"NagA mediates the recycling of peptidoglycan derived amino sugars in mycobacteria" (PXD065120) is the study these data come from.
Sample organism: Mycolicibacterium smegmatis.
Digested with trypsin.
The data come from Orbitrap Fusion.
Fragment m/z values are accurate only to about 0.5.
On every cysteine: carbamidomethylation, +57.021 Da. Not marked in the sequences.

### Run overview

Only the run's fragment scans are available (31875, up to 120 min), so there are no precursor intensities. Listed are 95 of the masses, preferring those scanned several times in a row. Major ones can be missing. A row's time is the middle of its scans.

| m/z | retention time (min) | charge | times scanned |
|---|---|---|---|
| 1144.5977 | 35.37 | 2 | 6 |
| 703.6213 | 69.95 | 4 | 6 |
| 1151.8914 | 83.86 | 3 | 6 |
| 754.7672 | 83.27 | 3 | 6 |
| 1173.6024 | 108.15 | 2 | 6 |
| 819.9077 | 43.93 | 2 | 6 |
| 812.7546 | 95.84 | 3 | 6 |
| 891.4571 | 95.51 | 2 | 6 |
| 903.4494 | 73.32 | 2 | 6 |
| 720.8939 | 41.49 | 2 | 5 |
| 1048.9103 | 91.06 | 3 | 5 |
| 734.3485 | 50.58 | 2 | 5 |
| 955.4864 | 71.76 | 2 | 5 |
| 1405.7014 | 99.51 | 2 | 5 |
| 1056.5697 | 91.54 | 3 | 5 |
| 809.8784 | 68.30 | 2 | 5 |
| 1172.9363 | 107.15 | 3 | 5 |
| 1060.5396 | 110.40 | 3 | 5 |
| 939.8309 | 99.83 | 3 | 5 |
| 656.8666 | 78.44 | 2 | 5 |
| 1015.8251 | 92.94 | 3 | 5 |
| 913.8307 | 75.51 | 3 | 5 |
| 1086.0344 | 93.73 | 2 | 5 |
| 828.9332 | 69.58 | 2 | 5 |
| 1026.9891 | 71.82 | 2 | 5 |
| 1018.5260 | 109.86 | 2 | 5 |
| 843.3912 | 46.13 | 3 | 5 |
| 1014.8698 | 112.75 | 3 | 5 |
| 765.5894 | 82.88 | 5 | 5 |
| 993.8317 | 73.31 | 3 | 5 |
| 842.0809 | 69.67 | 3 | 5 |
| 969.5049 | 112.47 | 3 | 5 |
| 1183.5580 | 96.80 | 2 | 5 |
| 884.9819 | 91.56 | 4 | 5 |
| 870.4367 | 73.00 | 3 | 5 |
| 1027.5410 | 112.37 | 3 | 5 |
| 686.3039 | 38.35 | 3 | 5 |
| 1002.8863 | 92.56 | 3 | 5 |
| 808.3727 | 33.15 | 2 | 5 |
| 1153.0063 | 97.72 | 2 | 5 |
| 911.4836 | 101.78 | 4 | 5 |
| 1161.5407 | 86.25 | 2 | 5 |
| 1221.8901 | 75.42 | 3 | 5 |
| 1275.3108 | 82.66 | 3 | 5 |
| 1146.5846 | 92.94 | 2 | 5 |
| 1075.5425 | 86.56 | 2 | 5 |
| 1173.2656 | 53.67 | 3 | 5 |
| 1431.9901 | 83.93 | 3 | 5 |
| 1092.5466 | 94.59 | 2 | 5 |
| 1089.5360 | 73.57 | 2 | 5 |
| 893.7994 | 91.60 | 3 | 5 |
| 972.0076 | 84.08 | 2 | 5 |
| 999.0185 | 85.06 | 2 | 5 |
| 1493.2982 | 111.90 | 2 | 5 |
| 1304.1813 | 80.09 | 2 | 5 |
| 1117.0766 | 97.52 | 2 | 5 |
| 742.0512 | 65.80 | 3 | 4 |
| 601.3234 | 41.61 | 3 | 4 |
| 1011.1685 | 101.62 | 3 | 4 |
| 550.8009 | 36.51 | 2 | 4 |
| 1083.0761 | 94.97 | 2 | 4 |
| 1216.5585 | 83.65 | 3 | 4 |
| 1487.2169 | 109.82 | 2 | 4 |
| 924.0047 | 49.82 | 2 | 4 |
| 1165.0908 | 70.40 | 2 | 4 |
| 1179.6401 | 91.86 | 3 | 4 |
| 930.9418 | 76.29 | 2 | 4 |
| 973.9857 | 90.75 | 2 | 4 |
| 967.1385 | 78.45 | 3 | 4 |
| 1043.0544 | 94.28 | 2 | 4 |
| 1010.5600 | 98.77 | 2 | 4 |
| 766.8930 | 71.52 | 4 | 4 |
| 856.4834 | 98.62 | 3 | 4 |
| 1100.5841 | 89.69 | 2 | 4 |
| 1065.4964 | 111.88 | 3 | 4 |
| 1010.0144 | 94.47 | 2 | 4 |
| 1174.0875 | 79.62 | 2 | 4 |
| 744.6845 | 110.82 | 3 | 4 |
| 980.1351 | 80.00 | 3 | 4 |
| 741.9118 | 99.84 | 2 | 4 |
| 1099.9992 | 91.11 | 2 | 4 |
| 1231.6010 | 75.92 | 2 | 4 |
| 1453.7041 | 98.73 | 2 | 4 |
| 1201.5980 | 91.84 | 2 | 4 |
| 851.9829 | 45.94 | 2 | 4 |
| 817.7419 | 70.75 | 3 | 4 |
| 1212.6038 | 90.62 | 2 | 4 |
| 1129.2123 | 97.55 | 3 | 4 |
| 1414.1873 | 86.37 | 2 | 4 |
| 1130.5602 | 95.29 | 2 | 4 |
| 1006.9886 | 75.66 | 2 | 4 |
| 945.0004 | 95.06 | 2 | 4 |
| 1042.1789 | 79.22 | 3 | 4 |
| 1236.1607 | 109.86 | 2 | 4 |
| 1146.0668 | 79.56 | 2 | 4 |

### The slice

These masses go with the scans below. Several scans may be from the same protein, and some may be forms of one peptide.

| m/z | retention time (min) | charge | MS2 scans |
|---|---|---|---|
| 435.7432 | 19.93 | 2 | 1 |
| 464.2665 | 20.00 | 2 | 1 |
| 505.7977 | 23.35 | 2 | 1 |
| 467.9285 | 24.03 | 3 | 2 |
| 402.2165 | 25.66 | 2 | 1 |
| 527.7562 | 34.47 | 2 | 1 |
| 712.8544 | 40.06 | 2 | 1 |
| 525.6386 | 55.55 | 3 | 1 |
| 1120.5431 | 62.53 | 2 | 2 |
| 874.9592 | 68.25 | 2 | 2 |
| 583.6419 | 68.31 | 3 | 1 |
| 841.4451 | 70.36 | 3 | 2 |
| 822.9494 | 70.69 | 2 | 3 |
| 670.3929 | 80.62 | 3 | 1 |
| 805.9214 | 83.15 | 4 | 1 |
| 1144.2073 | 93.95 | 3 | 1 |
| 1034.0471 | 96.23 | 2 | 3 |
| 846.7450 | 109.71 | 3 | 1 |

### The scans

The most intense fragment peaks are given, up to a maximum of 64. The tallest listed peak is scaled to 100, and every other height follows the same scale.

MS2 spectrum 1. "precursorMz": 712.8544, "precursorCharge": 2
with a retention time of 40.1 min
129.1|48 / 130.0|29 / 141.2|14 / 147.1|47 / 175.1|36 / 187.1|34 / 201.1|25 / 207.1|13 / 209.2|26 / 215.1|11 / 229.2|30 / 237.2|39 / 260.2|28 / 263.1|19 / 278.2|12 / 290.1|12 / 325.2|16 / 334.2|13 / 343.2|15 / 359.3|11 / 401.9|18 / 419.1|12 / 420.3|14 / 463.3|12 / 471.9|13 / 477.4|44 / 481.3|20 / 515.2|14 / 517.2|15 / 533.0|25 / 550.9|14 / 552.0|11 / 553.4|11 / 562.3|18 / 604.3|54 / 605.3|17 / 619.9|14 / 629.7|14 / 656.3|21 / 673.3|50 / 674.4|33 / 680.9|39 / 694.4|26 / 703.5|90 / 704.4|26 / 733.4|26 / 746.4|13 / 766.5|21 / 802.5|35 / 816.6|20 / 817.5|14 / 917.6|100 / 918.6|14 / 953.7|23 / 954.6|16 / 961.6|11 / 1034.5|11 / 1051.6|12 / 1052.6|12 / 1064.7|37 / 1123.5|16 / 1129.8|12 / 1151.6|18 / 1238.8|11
Call: ADSSFDVVSKVDR
ID confidence: confident, 99%
Lower-ranked matches: none
From: Nucleotide-binding protein MSMEG_1165 (MSMEG_1165, A0QRM0)
Labelled peaks: 917.6 y8+, 703.5 y6+, 604.3 y5+, 1064.7 y9+, 175.1 y1+, 802.5 y7+, 187.1 b2+, 533.0 y9++, 401.9 y7++, 1151.6 y10+, 343.2 b4-H2O+, 517.2 y4+, 918.6 y8+ 13C, 619.9 y11++, 290.1 y2+, 1238.8 y11+

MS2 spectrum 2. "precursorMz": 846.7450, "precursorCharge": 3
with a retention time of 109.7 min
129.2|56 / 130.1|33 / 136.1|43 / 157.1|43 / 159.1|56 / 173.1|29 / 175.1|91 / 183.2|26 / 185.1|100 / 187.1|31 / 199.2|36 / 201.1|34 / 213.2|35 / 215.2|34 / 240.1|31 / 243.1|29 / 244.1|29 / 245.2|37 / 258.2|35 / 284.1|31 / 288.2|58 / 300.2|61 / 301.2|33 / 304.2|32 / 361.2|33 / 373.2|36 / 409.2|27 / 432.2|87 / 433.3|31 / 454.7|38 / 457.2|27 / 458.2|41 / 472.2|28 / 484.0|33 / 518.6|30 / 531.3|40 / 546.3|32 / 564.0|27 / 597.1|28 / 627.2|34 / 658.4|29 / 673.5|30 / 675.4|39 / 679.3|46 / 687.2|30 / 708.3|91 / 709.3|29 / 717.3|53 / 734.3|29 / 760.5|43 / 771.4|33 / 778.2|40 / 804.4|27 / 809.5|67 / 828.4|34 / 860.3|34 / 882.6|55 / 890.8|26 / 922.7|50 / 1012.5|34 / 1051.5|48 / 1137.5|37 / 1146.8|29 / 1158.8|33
Call: GTDTTIAWKGDEVIELTSSTEER
ID confidence: fairly confident, 90%
Lower-ranked matches: none
From: Nucleotide-binding protein MSMEG_1165 (MSMEG_1165, A0QRM0)
Labelled peaks: 175.1 y1+, 708.3 y6+, 809.5 y7+, 1051.5 y9+, 157.1 y1-H2O+, 458.2 b5-H2O+, 627.2 y16+++, 304.2 y2+, 433.3 y3+, 709.3 y6+ 13C

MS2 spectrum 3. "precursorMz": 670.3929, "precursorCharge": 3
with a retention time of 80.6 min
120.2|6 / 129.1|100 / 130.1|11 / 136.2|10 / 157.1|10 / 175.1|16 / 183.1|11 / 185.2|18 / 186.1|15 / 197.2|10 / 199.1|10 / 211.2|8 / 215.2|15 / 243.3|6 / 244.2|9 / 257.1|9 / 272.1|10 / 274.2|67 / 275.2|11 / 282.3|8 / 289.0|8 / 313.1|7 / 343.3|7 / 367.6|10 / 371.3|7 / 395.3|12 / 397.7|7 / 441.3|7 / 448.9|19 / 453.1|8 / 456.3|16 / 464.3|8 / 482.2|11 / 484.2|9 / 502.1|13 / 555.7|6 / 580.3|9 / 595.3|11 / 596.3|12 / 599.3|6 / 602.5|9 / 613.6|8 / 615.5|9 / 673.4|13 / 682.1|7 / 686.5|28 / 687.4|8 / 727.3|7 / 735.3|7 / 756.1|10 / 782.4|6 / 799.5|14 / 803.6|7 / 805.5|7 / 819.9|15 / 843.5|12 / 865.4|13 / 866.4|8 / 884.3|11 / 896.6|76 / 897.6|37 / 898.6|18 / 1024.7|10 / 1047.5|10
Call: ELKELLDSGKPLALIDVR
ID confidence: confident, 99%
Lower-ranked matches: none
From: Probable adenylyltransferase/sulfurtransferase MoeZ (MSMEG_1937, A0QTR5)
Labelled peaks: 896.6 y8+, 274.2 y2+, 897.6 y8+ 13C, 686.5 y6+, 448.9 y8++, 175.1 y1+, 215.2 a2+, 819.9 y15++, 799.5 y7+, 596.3 b5-NH3+, 482.2 b4-H2O+, 595.3 b5-H2O+, 884.3 y16++, 1024.7 y9+, 157.1 y1-H2O+, 484.2 y4-H2O+ or b9-H2O++, 615.5 y5+, 687.4 y6+ 13C, 343.3 a3+, 243.3 b2+

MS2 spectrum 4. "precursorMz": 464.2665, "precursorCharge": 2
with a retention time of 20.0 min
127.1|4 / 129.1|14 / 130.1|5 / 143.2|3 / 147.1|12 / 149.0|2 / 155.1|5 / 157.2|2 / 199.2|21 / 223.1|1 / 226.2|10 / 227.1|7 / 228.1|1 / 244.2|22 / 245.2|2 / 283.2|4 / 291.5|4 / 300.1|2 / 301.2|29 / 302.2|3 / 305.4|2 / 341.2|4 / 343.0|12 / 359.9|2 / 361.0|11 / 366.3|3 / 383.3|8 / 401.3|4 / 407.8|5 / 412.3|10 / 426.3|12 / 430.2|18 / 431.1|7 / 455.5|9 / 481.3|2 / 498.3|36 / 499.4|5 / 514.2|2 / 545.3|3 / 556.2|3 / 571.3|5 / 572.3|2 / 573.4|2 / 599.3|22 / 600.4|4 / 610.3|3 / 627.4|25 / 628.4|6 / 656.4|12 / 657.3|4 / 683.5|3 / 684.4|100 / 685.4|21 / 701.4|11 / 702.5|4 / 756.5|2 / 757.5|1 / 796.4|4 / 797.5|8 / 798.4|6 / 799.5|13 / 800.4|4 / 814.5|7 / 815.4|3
Call: LIRDEGPK
ID confidence: confident, 99%
Lower-ranked matches: none
From: Nucleotide-binding protein MSMEG_1165 (MSMEG_1165, A0QRM0)
Labelled peaks: 684.4 b6+, 498.3 b4+, 301.2 y3+, 627.4 b5+, 599.3 a5+, 244.2 y2+, 199.2 a2+, 685.4 b6+ 13C, 430.2 y4+, 129.1 y1-H2O+, 147.1 y1+, 656.4 a6+, 701.4 y6+, 412.3 y4-H2O+, 226.2 y2-H2O+, 455.5 precursor-H2O++, 797.5 y7-NH3+, 383.3 b3+, 814.5 y7+, 431.1 y4+ 13C, 628.4 b5+ 13C, 499.4 b4+ 13C, 407.8 y7++, 702.5 y6+ 13C, 796.4 y7-H2O+, 283.2 y3-H2O+, 815.4 y7+ 13C, 545.3 y5+, 610.3 b5-NH3+, 366.3 b3-NH3+, 481.3 b4-NH3+

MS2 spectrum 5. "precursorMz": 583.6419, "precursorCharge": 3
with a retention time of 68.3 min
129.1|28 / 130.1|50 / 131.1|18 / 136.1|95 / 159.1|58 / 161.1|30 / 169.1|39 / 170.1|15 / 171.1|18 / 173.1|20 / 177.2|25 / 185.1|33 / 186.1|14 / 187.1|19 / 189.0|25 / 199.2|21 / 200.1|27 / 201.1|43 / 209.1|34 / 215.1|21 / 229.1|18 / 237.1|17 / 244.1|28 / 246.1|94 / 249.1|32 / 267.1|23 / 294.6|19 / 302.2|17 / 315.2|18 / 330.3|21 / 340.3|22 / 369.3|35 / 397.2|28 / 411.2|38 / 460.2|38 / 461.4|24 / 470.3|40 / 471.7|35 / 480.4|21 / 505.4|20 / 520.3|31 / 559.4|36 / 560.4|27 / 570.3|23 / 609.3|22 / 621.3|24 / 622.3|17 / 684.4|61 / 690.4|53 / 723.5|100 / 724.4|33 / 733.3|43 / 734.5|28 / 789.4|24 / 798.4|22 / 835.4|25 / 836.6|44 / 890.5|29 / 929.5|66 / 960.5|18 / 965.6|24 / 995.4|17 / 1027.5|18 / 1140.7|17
Call: GMLAHVLHTVSEIDAR
ID confidence: confident, 99%
Lower-ranked matches: none
From: Bifunctional protein GlmU (glmU, A0R3C7)
Labelled peaks: 246.1 y2+, 690.4 y6+, 161.1 a2+, 890.5 y8+, 189.0 b2+, 789.4 y7+, 609.3 b6+, 1027.5 y9+, 960.5 b9+, 171.1 b2-H2O+, 302.2 b3+, 1140.7 y10+

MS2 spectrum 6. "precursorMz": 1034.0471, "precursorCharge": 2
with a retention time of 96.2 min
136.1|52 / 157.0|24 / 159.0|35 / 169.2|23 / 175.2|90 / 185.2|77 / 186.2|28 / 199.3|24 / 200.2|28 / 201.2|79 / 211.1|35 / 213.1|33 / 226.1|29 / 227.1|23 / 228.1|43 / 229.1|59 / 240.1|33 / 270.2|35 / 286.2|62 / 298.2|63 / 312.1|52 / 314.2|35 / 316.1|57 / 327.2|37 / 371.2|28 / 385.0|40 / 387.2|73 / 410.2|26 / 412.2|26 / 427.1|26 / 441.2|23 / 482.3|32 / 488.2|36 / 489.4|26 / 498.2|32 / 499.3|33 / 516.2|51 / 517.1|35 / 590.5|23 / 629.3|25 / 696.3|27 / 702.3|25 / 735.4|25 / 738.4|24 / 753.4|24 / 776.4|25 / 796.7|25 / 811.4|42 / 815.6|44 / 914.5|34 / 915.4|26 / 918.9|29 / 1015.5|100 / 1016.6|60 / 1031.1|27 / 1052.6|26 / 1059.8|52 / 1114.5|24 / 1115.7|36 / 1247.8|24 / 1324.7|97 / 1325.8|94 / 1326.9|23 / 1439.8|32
Call: DSIAEINPLVTVNLHEFR
ID confidence: confident, 99%
Lower-ranked matches: none
From: Probable adenylyltransferase/sulfurtransferase MoeZ (MSMEG_1937, A0QTR5)
Labelled peaks: 1015.5 y8+, 1324.7 y11+, 1325.8 y11+ 13C, 175.2 y1+ or a2+, 387.2 b4+, 298.2 b3-H2O+, 1016.6 y8+ 13C, 316.1 b3+, 516.2 b5+, 815.6 y6+, 488.2 a5+, 914.5 y7+, 498.2 b5-H2O+, 1052.6 b10+, 776.4 y13++, 629.3 b6+, 1114.5 y9+, 157.0 y1-H2O+

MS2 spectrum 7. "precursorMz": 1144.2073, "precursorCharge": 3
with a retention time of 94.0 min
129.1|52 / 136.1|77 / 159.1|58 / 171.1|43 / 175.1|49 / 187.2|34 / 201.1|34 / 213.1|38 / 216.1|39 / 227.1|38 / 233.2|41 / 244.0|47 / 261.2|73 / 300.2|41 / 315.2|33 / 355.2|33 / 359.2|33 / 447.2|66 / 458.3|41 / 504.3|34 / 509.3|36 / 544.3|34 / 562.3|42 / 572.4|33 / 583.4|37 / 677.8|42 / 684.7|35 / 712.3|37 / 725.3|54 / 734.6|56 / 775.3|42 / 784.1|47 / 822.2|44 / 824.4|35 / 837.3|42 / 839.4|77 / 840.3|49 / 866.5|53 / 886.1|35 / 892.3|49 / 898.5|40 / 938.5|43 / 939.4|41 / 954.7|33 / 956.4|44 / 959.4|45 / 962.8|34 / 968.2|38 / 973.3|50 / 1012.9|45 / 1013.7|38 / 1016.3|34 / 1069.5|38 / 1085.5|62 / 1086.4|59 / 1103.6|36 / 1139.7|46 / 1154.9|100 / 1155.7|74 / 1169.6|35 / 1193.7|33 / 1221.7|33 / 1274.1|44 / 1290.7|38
Call: VPHLTYVGDADIGEYSNIGASSVFVNYDGENK
ID confidence: fairly confident, 90%
Lower-ranked matches: none
From: Bifunctional protein GlmU (glmU, A0R3C7)
Labelled peaks: 136.1 Imm-Y, 839.4 y7+, 261.2 y2+, 447.2 y4+ or b4+, 1085.5 y9+, 725.3 y6+, 129.1 y1-H2O+, 973.3 b18++, 840.3 y7+ 13C, 938.5 y8+, 562.3 y5+

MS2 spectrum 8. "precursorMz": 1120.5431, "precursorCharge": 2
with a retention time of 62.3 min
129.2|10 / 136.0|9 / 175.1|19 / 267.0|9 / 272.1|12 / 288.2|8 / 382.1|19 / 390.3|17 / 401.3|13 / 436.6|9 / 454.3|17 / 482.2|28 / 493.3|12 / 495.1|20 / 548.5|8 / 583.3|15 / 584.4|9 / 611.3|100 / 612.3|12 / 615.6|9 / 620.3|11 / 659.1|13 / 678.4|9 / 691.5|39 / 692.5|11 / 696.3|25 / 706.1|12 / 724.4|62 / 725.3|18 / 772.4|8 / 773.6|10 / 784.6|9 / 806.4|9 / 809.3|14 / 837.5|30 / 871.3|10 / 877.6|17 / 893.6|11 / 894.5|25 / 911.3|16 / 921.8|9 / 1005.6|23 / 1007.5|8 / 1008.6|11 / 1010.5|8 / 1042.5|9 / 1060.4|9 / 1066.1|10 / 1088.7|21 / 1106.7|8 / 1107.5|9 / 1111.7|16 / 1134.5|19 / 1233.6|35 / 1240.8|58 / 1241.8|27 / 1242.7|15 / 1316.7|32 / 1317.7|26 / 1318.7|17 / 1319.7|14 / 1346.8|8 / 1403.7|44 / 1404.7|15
Call: TQDHEIIGIVEQADATESQR
ID confidence: confident, 99%
Lower-ranked matches: none
From: Bifunctional protein GlmU (glmU, A0R3C7)
Labelled peaks: 611.3 b5+, 724.4 b6+, 1403.7 y13+, 691.5 y6+, 1233.6 y11+, 837.5 b7+, 482.2 b4+, 894.5 b8+, 696.3 a6+, 1005.6 y9+, 175.1 y1+, 1134.5 y10+, 725.3 b6+ 13C, 454.3 a4+, 390.3 y3+, 877.6 y8+ or b8-NH3+, 1111.7 precursor-H2O++, 583.3 a5+, 1404.7 y13+ 13C, 612.3 b5+ 13C, 620.3 y5+, 692.5 y6+ 13C, 806.4 y7+, 1106.7 b10+, 1007.5 b9+

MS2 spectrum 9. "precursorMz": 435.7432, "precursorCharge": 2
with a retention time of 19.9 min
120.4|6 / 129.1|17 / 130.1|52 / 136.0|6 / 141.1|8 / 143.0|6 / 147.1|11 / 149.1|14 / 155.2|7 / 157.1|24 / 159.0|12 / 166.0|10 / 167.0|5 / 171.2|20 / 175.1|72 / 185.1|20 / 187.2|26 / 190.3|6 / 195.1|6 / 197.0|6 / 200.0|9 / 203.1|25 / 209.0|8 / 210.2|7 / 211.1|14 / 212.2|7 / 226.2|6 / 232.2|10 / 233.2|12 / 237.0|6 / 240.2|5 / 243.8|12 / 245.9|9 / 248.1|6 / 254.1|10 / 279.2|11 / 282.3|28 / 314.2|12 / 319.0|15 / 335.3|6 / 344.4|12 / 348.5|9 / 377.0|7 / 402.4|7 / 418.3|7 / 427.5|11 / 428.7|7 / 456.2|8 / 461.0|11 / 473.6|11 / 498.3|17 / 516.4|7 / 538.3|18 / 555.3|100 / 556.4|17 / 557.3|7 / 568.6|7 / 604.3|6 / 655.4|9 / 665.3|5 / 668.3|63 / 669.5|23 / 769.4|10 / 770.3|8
Call: TTIGSHVR
ID confidence: confident, 99%
Lower-ranked matches: none
From: Bifunctional protein GlmU (glmU, A0R3C7)
Labelled peaks: 555.3 y5+, 175.1 y1+ or a2+, 668.3 y6+, 203.1 b2+, 157.1 y1-H2O+, 669.5 y6+ 13C, 185.1 b2-H2O+, 538.3 y5-NH3+, 556.4 y5+ 13C, 498.3 y4+, 769.4 y7+

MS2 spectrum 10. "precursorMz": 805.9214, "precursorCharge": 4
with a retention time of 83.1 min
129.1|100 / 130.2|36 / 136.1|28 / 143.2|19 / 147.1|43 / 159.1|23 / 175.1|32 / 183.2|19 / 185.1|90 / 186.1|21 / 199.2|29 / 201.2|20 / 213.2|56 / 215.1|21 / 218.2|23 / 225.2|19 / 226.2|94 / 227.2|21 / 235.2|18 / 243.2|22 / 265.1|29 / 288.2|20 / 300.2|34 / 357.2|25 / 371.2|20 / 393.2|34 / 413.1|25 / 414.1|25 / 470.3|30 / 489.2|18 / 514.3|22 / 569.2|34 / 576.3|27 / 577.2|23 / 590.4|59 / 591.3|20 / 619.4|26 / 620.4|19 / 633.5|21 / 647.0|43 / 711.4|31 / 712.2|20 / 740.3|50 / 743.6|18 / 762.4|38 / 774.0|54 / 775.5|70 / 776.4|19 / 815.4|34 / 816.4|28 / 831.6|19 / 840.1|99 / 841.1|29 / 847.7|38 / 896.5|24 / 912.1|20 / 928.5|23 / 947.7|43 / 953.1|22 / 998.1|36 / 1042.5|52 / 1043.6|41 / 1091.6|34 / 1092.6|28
Call: ERVEWDINHIEGAELIPKPTFESGAALAK
ID confidence: confident, 99%
Lower-ranked matches: none
From: Probable adenylyltransferase/sulfurtransferase MoeZ (MSMEG_1937, A0QTR5)
Labelled peaks: 129.1 y1-H2O+, 840.1 b14++, 775.5 b13++, 590.4 b9++, 1042.5 b8+, 147.1 y1+, 647.0 b10++, 1043.6 b8+ 13C, 815.4 b6+, 1091.6 y11+, 711.4 b11++, 1092.6 y11+ 13C, 357.2 a3+, 896.5 b15++, 928.5 b7+, 218.2 y2+, 159.1 Imm-W, 514.3 b4+, 953.1 b16++, 201.2 y2-NH3+

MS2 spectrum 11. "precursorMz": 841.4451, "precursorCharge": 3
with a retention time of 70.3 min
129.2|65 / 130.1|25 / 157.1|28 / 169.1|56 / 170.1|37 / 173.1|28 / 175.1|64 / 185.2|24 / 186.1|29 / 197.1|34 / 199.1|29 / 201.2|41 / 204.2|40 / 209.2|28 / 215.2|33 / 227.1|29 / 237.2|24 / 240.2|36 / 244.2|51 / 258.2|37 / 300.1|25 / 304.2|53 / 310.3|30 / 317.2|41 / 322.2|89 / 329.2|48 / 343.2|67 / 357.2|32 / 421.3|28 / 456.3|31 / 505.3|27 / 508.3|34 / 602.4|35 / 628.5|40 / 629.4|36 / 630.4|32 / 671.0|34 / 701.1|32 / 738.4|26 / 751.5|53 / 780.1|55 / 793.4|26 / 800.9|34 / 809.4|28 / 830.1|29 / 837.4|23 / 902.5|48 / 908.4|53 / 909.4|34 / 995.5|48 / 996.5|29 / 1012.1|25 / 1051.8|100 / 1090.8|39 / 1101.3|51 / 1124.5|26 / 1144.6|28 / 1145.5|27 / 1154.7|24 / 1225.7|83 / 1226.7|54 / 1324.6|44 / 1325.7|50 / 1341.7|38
Call: ALHVDDSALVTGVNDRVQLSDLGK
ID confidence: confident, 99%
Lower-ranked matches: none
From: Bifunctional protein GlmU (glmU, A0R3C7)
Labelled peaks: 1051.8 y20++, 322.2 b3+, 129.2 y1-H2O+, 780.1 y22+++, 751.5 y14++, 1101.3 y21++, 317.2 y3+, 204.2 y2+, 800.9 y15++, 701.1 y13++, 186.1 y2-H2O+, 157.1 a2+, 809.4 b8+, 421.3 b4+, 738.4 b7+, 300.1 y3-NH3+, 185.2 b2+

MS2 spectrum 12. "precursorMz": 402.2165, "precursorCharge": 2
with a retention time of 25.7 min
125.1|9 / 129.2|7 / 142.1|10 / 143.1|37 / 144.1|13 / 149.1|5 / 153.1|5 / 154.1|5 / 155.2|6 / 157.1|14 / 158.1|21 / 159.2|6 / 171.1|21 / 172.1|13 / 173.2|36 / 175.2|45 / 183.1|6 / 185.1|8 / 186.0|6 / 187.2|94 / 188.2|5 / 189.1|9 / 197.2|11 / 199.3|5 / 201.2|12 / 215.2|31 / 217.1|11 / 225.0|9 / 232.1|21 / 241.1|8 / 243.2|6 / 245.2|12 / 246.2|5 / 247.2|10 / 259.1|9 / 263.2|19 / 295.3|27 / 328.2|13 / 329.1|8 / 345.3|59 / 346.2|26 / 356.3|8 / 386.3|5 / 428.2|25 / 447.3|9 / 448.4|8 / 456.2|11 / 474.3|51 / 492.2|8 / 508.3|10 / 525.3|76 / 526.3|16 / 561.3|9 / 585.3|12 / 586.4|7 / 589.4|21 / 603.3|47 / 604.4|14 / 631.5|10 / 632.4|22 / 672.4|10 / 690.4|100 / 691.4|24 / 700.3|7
Call: LSEELGR
ID confidence: confident, 99%
Lower-ranked matches: none
From: Bifunctional protein GlmU (glmU, A0R3C7)
Labelled peaks: 690.4 y6+, 345.3 y3+, 474.3 y4+, 603.3 y5+, 175.2 y1+, 173.2 a2+, 215.2 y2-NH3+, 691.4 y6+ 13C, 158.1 y1-NH3+, 232.1 y2+, 157.1 y1-H2O+, 604.4 y5+ 13C, 328.2 y3-NH3+, 201.2 b2+, 456.2 y4-H2O+, 672.4 y6-H2O+, 183.1 b2-H2O+

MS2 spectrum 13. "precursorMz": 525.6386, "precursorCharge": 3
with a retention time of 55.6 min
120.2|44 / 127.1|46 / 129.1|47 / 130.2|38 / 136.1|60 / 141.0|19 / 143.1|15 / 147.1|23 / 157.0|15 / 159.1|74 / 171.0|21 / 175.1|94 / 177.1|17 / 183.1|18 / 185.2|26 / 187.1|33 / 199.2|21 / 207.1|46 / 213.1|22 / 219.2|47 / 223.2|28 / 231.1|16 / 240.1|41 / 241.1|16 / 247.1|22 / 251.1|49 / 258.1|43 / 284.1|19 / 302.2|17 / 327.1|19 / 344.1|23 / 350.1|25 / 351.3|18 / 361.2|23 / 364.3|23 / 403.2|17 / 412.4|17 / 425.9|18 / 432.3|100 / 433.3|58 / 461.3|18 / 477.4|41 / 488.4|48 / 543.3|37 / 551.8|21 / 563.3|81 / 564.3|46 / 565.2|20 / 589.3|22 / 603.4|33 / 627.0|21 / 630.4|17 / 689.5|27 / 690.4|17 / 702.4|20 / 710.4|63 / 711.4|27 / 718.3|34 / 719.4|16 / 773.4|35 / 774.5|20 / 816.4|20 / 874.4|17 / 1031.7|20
Call: HLIIPDLGLDGQKR
ID confidence: confident, 99%
Lower-ranked matches: none
From: Probable adenylyltransferase/sulfurtransferase MoeZ (MSMEG_1937, A0QTR5)
Labelled peaks: 175.1 y1+, 251.1 b2+, 488.4 y4+, 477.4 b4+, 773.4 y7+, 603.4 y5+, 223.2 a2+, 689.5 b6+, 364.3 b3+, 774.5 y7+ 13C, 302.2 y5++

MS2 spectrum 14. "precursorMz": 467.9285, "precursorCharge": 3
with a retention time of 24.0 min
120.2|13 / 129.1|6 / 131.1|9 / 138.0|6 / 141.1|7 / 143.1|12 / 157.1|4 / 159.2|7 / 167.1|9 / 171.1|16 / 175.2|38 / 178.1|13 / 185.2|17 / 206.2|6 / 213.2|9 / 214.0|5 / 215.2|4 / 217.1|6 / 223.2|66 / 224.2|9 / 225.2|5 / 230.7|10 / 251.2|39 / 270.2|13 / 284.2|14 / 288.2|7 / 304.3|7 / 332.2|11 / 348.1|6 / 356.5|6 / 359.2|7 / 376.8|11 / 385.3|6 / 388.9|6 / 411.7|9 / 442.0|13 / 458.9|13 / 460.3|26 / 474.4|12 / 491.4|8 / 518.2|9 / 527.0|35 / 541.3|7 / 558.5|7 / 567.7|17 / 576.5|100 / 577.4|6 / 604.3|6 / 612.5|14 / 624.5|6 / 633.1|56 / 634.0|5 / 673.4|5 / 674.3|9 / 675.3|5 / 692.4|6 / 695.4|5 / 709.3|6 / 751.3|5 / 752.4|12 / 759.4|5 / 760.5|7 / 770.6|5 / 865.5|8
Call: HLVAVLGHDRER
ID confidence: confident, 99%
Lower-ranked matches: none
From: Bifunctional protein GlmU (glmU, A0R3C7)
Labelled peaks: 576.5 y10++, 223.2 a2+, 633.1 y11++, 251.2 b2+, 175.2 y1+, 527.0 y9++, 460.3 y3+, 442.0 y7++, 752.4 y6-NH3+, 332.2 b3-H2O+, 230.7 y3++, 491.4 y8++, 865.5 y7-NH3+, 304.3 y2+, 385.3 y6++, 695.4 y5-NH3+, 157.1 y1-H2O+

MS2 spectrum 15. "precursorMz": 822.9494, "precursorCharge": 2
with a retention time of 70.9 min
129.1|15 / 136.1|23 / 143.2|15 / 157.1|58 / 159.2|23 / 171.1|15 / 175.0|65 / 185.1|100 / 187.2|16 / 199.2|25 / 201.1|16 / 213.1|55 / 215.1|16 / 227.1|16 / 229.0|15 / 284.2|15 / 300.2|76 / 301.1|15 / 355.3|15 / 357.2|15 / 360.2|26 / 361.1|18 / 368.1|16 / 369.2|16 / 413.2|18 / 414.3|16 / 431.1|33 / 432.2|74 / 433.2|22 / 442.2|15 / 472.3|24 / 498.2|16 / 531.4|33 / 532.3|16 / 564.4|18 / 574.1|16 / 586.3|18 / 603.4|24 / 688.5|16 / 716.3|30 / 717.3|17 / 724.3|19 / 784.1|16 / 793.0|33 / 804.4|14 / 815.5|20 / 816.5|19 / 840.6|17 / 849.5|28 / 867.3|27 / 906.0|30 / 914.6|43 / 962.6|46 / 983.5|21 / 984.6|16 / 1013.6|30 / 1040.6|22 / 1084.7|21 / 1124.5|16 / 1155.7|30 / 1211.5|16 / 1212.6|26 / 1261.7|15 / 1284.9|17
Call: TASTEAAVVVLAAGAGTR
ID confidence: confident, 99%
Lower-ranked matches: none
From: Bifunctional protein GlmU (glmU, A0R3C7)
Labelled peaks: 175.0 y1+, 157.1 y1-H2O+, 914.6 y10+, 716.3 y8+, 1155.7 y13+, 1013.6 y11+, 603.4 y7+, 472.3 b5-H2O+, 1084.7 y12+, 815.5 y9+, 586.3 y7-NH3+, 1284.9 y14+, 717.3 y8+ 13C

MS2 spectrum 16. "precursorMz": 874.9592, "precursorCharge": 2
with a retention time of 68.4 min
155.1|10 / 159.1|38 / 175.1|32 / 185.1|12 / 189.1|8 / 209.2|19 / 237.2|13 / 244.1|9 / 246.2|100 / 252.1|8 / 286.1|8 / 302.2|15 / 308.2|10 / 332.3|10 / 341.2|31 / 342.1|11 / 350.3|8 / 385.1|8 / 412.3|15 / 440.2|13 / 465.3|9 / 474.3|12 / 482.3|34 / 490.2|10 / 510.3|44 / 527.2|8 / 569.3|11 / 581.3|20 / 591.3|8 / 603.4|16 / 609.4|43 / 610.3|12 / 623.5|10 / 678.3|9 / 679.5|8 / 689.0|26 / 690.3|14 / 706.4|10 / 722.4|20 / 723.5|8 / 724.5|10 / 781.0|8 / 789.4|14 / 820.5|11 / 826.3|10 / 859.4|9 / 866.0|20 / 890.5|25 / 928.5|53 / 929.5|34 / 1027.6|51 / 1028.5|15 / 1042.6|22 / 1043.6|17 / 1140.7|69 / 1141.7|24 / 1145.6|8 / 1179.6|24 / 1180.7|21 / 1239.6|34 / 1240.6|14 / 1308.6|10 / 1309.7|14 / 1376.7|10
Same neutral mass as scan 5, at another charge and at about the same time. Shared peaks include that scan's b3+, b6+, y2+, y6+, y7+, y8+, y9+ and y10+.
Call: GMLAHVLHTVSEIDAR
ID confidence: confident, 99%
Lower-ranked matches: none
From: Bifunctional protein GlmU (glmU, A0R3C7)
Labelled peaks: 246.2 y2+, 1140.7 y10+, 1027.6 y9+, 510.3 b5+, 609.4 b6+, 482.3 a5+, 1239.6 y11+, 175.1 y1+, 689.0 y12++, 890.5 y8+, 1141.7 y10+ 13C, 581.3 a6+, 722.4 b7+, 866.0 precursor-H2O++, 603.4 y5+, 302.2 b3+, 1028.5 y9+ 13C, 1240.6 y11+ 13C, 690.3 y6+, 789.4 y7+, 610.3 b6+ 13C, 474.3 y4+, 724.5 y13++, 1376.7 y12+, 859.4 b8+, 189.1 b2+, 781.0 y14++, 723.5 b7+ 13C, 591.3 b6-H2O+

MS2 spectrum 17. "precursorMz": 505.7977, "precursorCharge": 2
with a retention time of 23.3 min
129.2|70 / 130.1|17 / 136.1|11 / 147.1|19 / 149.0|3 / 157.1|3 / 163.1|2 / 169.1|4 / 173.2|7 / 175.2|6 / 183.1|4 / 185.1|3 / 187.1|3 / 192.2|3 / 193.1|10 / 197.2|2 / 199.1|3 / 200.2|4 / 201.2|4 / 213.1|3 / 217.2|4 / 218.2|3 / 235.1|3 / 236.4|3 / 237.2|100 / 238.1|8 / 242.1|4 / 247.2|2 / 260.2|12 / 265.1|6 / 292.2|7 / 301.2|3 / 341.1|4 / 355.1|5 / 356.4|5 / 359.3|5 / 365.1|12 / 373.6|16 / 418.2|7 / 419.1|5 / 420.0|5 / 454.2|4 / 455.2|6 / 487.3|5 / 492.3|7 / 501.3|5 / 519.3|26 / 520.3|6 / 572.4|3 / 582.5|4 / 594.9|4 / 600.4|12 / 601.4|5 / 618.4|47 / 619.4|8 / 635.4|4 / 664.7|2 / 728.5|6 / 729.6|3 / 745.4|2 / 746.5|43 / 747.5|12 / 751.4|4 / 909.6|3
Call: TYKVTGTIK
ID confidence: confident, 99%
Lower-ranked matches: none
From: Nucleotide-binding protein MSMEG_1165 (MSMEG_1165, A0QRM0)
Labelled peaks: 237.2 a2+, 129.2 y1-H2O+, 618.4 y6+, 746.5 y7+, 519.3 y5+, 147.1 y1+, 373.6 y7++, 747.5 y7+ 13C, 600.4 y6-H2O+, 260.2 y2+, 365.1 a3+ or y7-H2O++, 136.1 Imm-Y, 619.4 y6+ 13C, 492.3 b4+, 418.2 y4+, 265.1 b2+, 728.5 y7-H2O+, 520.3 y5+ 13C, 501.3 y5-H2O+, 751.4 b7+, 909.6 y8+, 729.6 y7-H2O+ 13C, 247.2 b2-H2O+

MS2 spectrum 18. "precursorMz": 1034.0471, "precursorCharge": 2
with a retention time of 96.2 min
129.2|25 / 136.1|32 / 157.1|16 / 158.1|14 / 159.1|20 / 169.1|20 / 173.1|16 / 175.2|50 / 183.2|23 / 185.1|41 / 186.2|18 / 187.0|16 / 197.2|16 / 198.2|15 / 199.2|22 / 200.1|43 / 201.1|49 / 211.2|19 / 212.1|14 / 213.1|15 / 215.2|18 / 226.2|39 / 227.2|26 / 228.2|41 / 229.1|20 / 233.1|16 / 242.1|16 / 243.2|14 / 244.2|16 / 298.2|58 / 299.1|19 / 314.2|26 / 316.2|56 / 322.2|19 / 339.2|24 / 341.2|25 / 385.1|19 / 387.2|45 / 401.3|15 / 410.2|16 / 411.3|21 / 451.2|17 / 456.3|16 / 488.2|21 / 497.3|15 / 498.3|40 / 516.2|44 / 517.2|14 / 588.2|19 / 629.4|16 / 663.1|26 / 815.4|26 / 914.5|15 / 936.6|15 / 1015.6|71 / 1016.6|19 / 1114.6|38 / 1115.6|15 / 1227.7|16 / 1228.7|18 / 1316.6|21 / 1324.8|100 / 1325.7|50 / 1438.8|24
Same precursor as scan 6 and at about the same time. The peaks in common include that scan's b4+, b5+, b6+, y6+, y7+, y8+, y9+ and y11+.
Call: DSIAEINPLVTVNLHEFR
ID confidence: confident, 99%
Lower-ranked matches: none
From: Probable adenylyltransferase/sulfurtransferase MoeZ (MSMEG_1937, A0QTR5)
Labelled peaks: 1324.8 y11+, 1015.6 y8+, 298.2 b3-H2O+, 316.2 b3+, 175.2 y1+, 1325.7 y11+ 13C, 387.2 b4+, 516.2 b5+, 185.1 b2-H2O+, 498.3 b5-H2O+, 1114.6 y9+, 815.4 y6+, 663.1 y11++, 1438.8 y12+, 488.2 a5+, 1016.6 y8+ 13C, 588.2 y4+, 322.2 y2+, 451.2 y3+, 157.1 y1-H2O+, 629.4 b6+, 1227.7 y10+, 1115.6 y9+ 13C, 914.5 y7+, 517.2 b5+ 13C

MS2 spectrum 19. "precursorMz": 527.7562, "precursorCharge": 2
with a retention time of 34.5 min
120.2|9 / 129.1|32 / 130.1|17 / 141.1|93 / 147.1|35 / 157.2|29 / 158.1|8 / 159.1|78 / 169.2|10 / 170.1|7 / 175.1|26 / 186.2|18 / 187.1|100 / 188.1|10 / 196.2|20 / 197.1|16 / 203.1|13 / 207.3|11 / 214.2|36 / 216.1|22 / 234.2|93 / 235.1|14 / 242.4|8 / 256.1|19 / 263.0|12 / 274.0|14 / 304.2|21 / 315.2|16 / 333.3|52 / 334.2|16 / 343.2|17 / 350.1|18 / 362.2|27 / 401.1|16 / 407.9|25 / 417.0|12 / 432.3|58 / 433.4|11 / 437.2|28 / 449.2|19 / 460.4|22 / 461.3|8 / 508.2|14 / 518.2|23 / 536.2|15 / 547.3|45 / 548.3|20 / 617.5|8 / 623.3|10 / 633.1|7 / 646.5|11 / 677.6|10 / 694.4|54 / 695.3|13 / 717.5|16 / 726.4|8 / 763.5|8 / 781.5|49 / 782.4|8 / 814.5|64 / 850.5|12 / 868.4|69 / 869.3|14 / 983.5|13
Against scan 1, the neutral mass is about 370.20 Da lighter. Shared peaks include scan 1's b2+. Shifted by that mass: that scan's y4+ to 147.1 (y1+ here), y5+ to 234.2 (y2+ here), y6+ to 333.3 (y3+ here), y7+ to 432.3 (y4+ here), y8+ to 547.3 (y5+ here).
Call: ADSSFDVVSK
ID confidence: confident, 99%
Lower-ranked matches: none
From: Nucleotide-binding protein MSMEG_1165 (MSMEG_1165, A0QRM0)
Labelled peaks: 187.1 b2+, 234.2 y2+, 159.1 a2+, 868.4 y8+, 432.3 y4+, 694.4 y6+, 333.3 y3+, 781.5 y7+, 547.3 y5+, 147.1 y1+, 129.1 y1-H2O+, 216.1 y2-H2O+, 548.3 y5+ 13C, 256.1 b3-H2O+, 343.2 b4-H2O+, 315.2 y3-H2O+, 274.0 b3+, 869.3 y8+ 13C, 508.2 b5+, 695.3 y6+ 13C, 983.5 y9+, 850.5 y8-H2O+, 433.4 y4+ 13C, 623.3 b6+, 120.2 Imm-F, 782.4 y7+ 13C, 763.5 y7-H2O+

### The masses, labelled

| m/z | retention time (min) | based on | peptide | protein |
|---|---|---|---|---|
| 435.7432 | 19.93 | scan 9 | TTIGSHVR | glmU |
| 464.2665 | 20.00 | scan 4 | LIRDEGPK | MSMEG_1165 |
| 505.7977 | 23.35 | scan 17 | TYKVTGTIK | MSMEG_1165 |
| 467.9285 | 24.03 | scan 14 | HLVAVLGHDRER | glmU |
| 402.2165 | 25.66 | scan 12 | LSEELGR | glmU |
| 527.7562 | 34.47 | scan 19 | ADSSFDVVSK | MSMEG_1165 |
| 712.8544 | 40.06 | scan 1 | ADSSFDVVSKVDR | MSMEG_1165 |
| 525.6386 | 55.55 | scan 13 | HLIIPDLGLDGQKR | Probable adenylyltransferase/sulfurtransferase MoeZ (A0QTR5) |
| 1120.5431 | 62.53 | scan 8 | TQDHEIIGIVEQADATESQR | glmU |
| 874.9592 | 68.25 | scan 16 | GMLAHVLHTVSEIDAR | glmU |
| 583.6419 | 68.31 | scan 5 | GMLAHVLHTVSEIDAR | glmU |
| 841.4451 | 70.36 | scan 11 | ALHVDDSALVTGVNDRVQLSDLGK | glmU |
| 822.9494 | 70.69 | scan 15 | TASTEAAVVVLAAGAGTR | glmU |
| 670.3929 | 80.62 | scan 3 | ELKELLDSGKPLALIDVR | Probable adenylyltransferase/sulfurtransferase MoeZ (A0QTR5) |
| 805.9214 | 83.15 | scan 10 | ERVEWDINHIEGAELIPKPTFESGAALAK | Probable adenylyltransferase/sulfurtransferase MoeZ (A0QTR5) |
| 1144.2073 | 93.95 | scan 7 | VPHLTYVGDADIGEYSNIGASSVFVNYDGENK | glmU |
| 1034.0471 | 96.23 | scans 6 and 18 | DSIAEINPLVTVNLHEFR | Probable adenylyltransferase/sulfurtransferase MoeZ (A0QTR5) |
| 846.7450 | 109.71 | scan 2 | GTDTTIAWKGDEVIELTSSTEER | MSMEG_1165 |

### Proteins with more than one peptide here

- Scans 1, 2, 4, 17 and 19: 5 peptides of Nucleotide-binding protein MSMEG_1165 (MSMEG_1165, A0QRM0). These scans cover residues 2-14, 36-58, 91-99 and 113-120 of its 163 residues.
- Scans 3, 6, 10, 13 and 18: 4 peptides of Probable adenylyltransferase/sulfurtransferase MoeZ (MSMEG_1937, A0QTR5). These scans cover residues 30-43, 107-124 and 297-343 of its 396 residues.
- Scans 5, 7, 8, 9, 11, 12, 14, 15 and 16: 8 peptides of Bifunctional protein GlmU (glmU, A0R3C7). These scans cover residues 2-19, 35-62, 70-76, 156-175, 226-249, 372-403 and 406-413 of its 482 residues.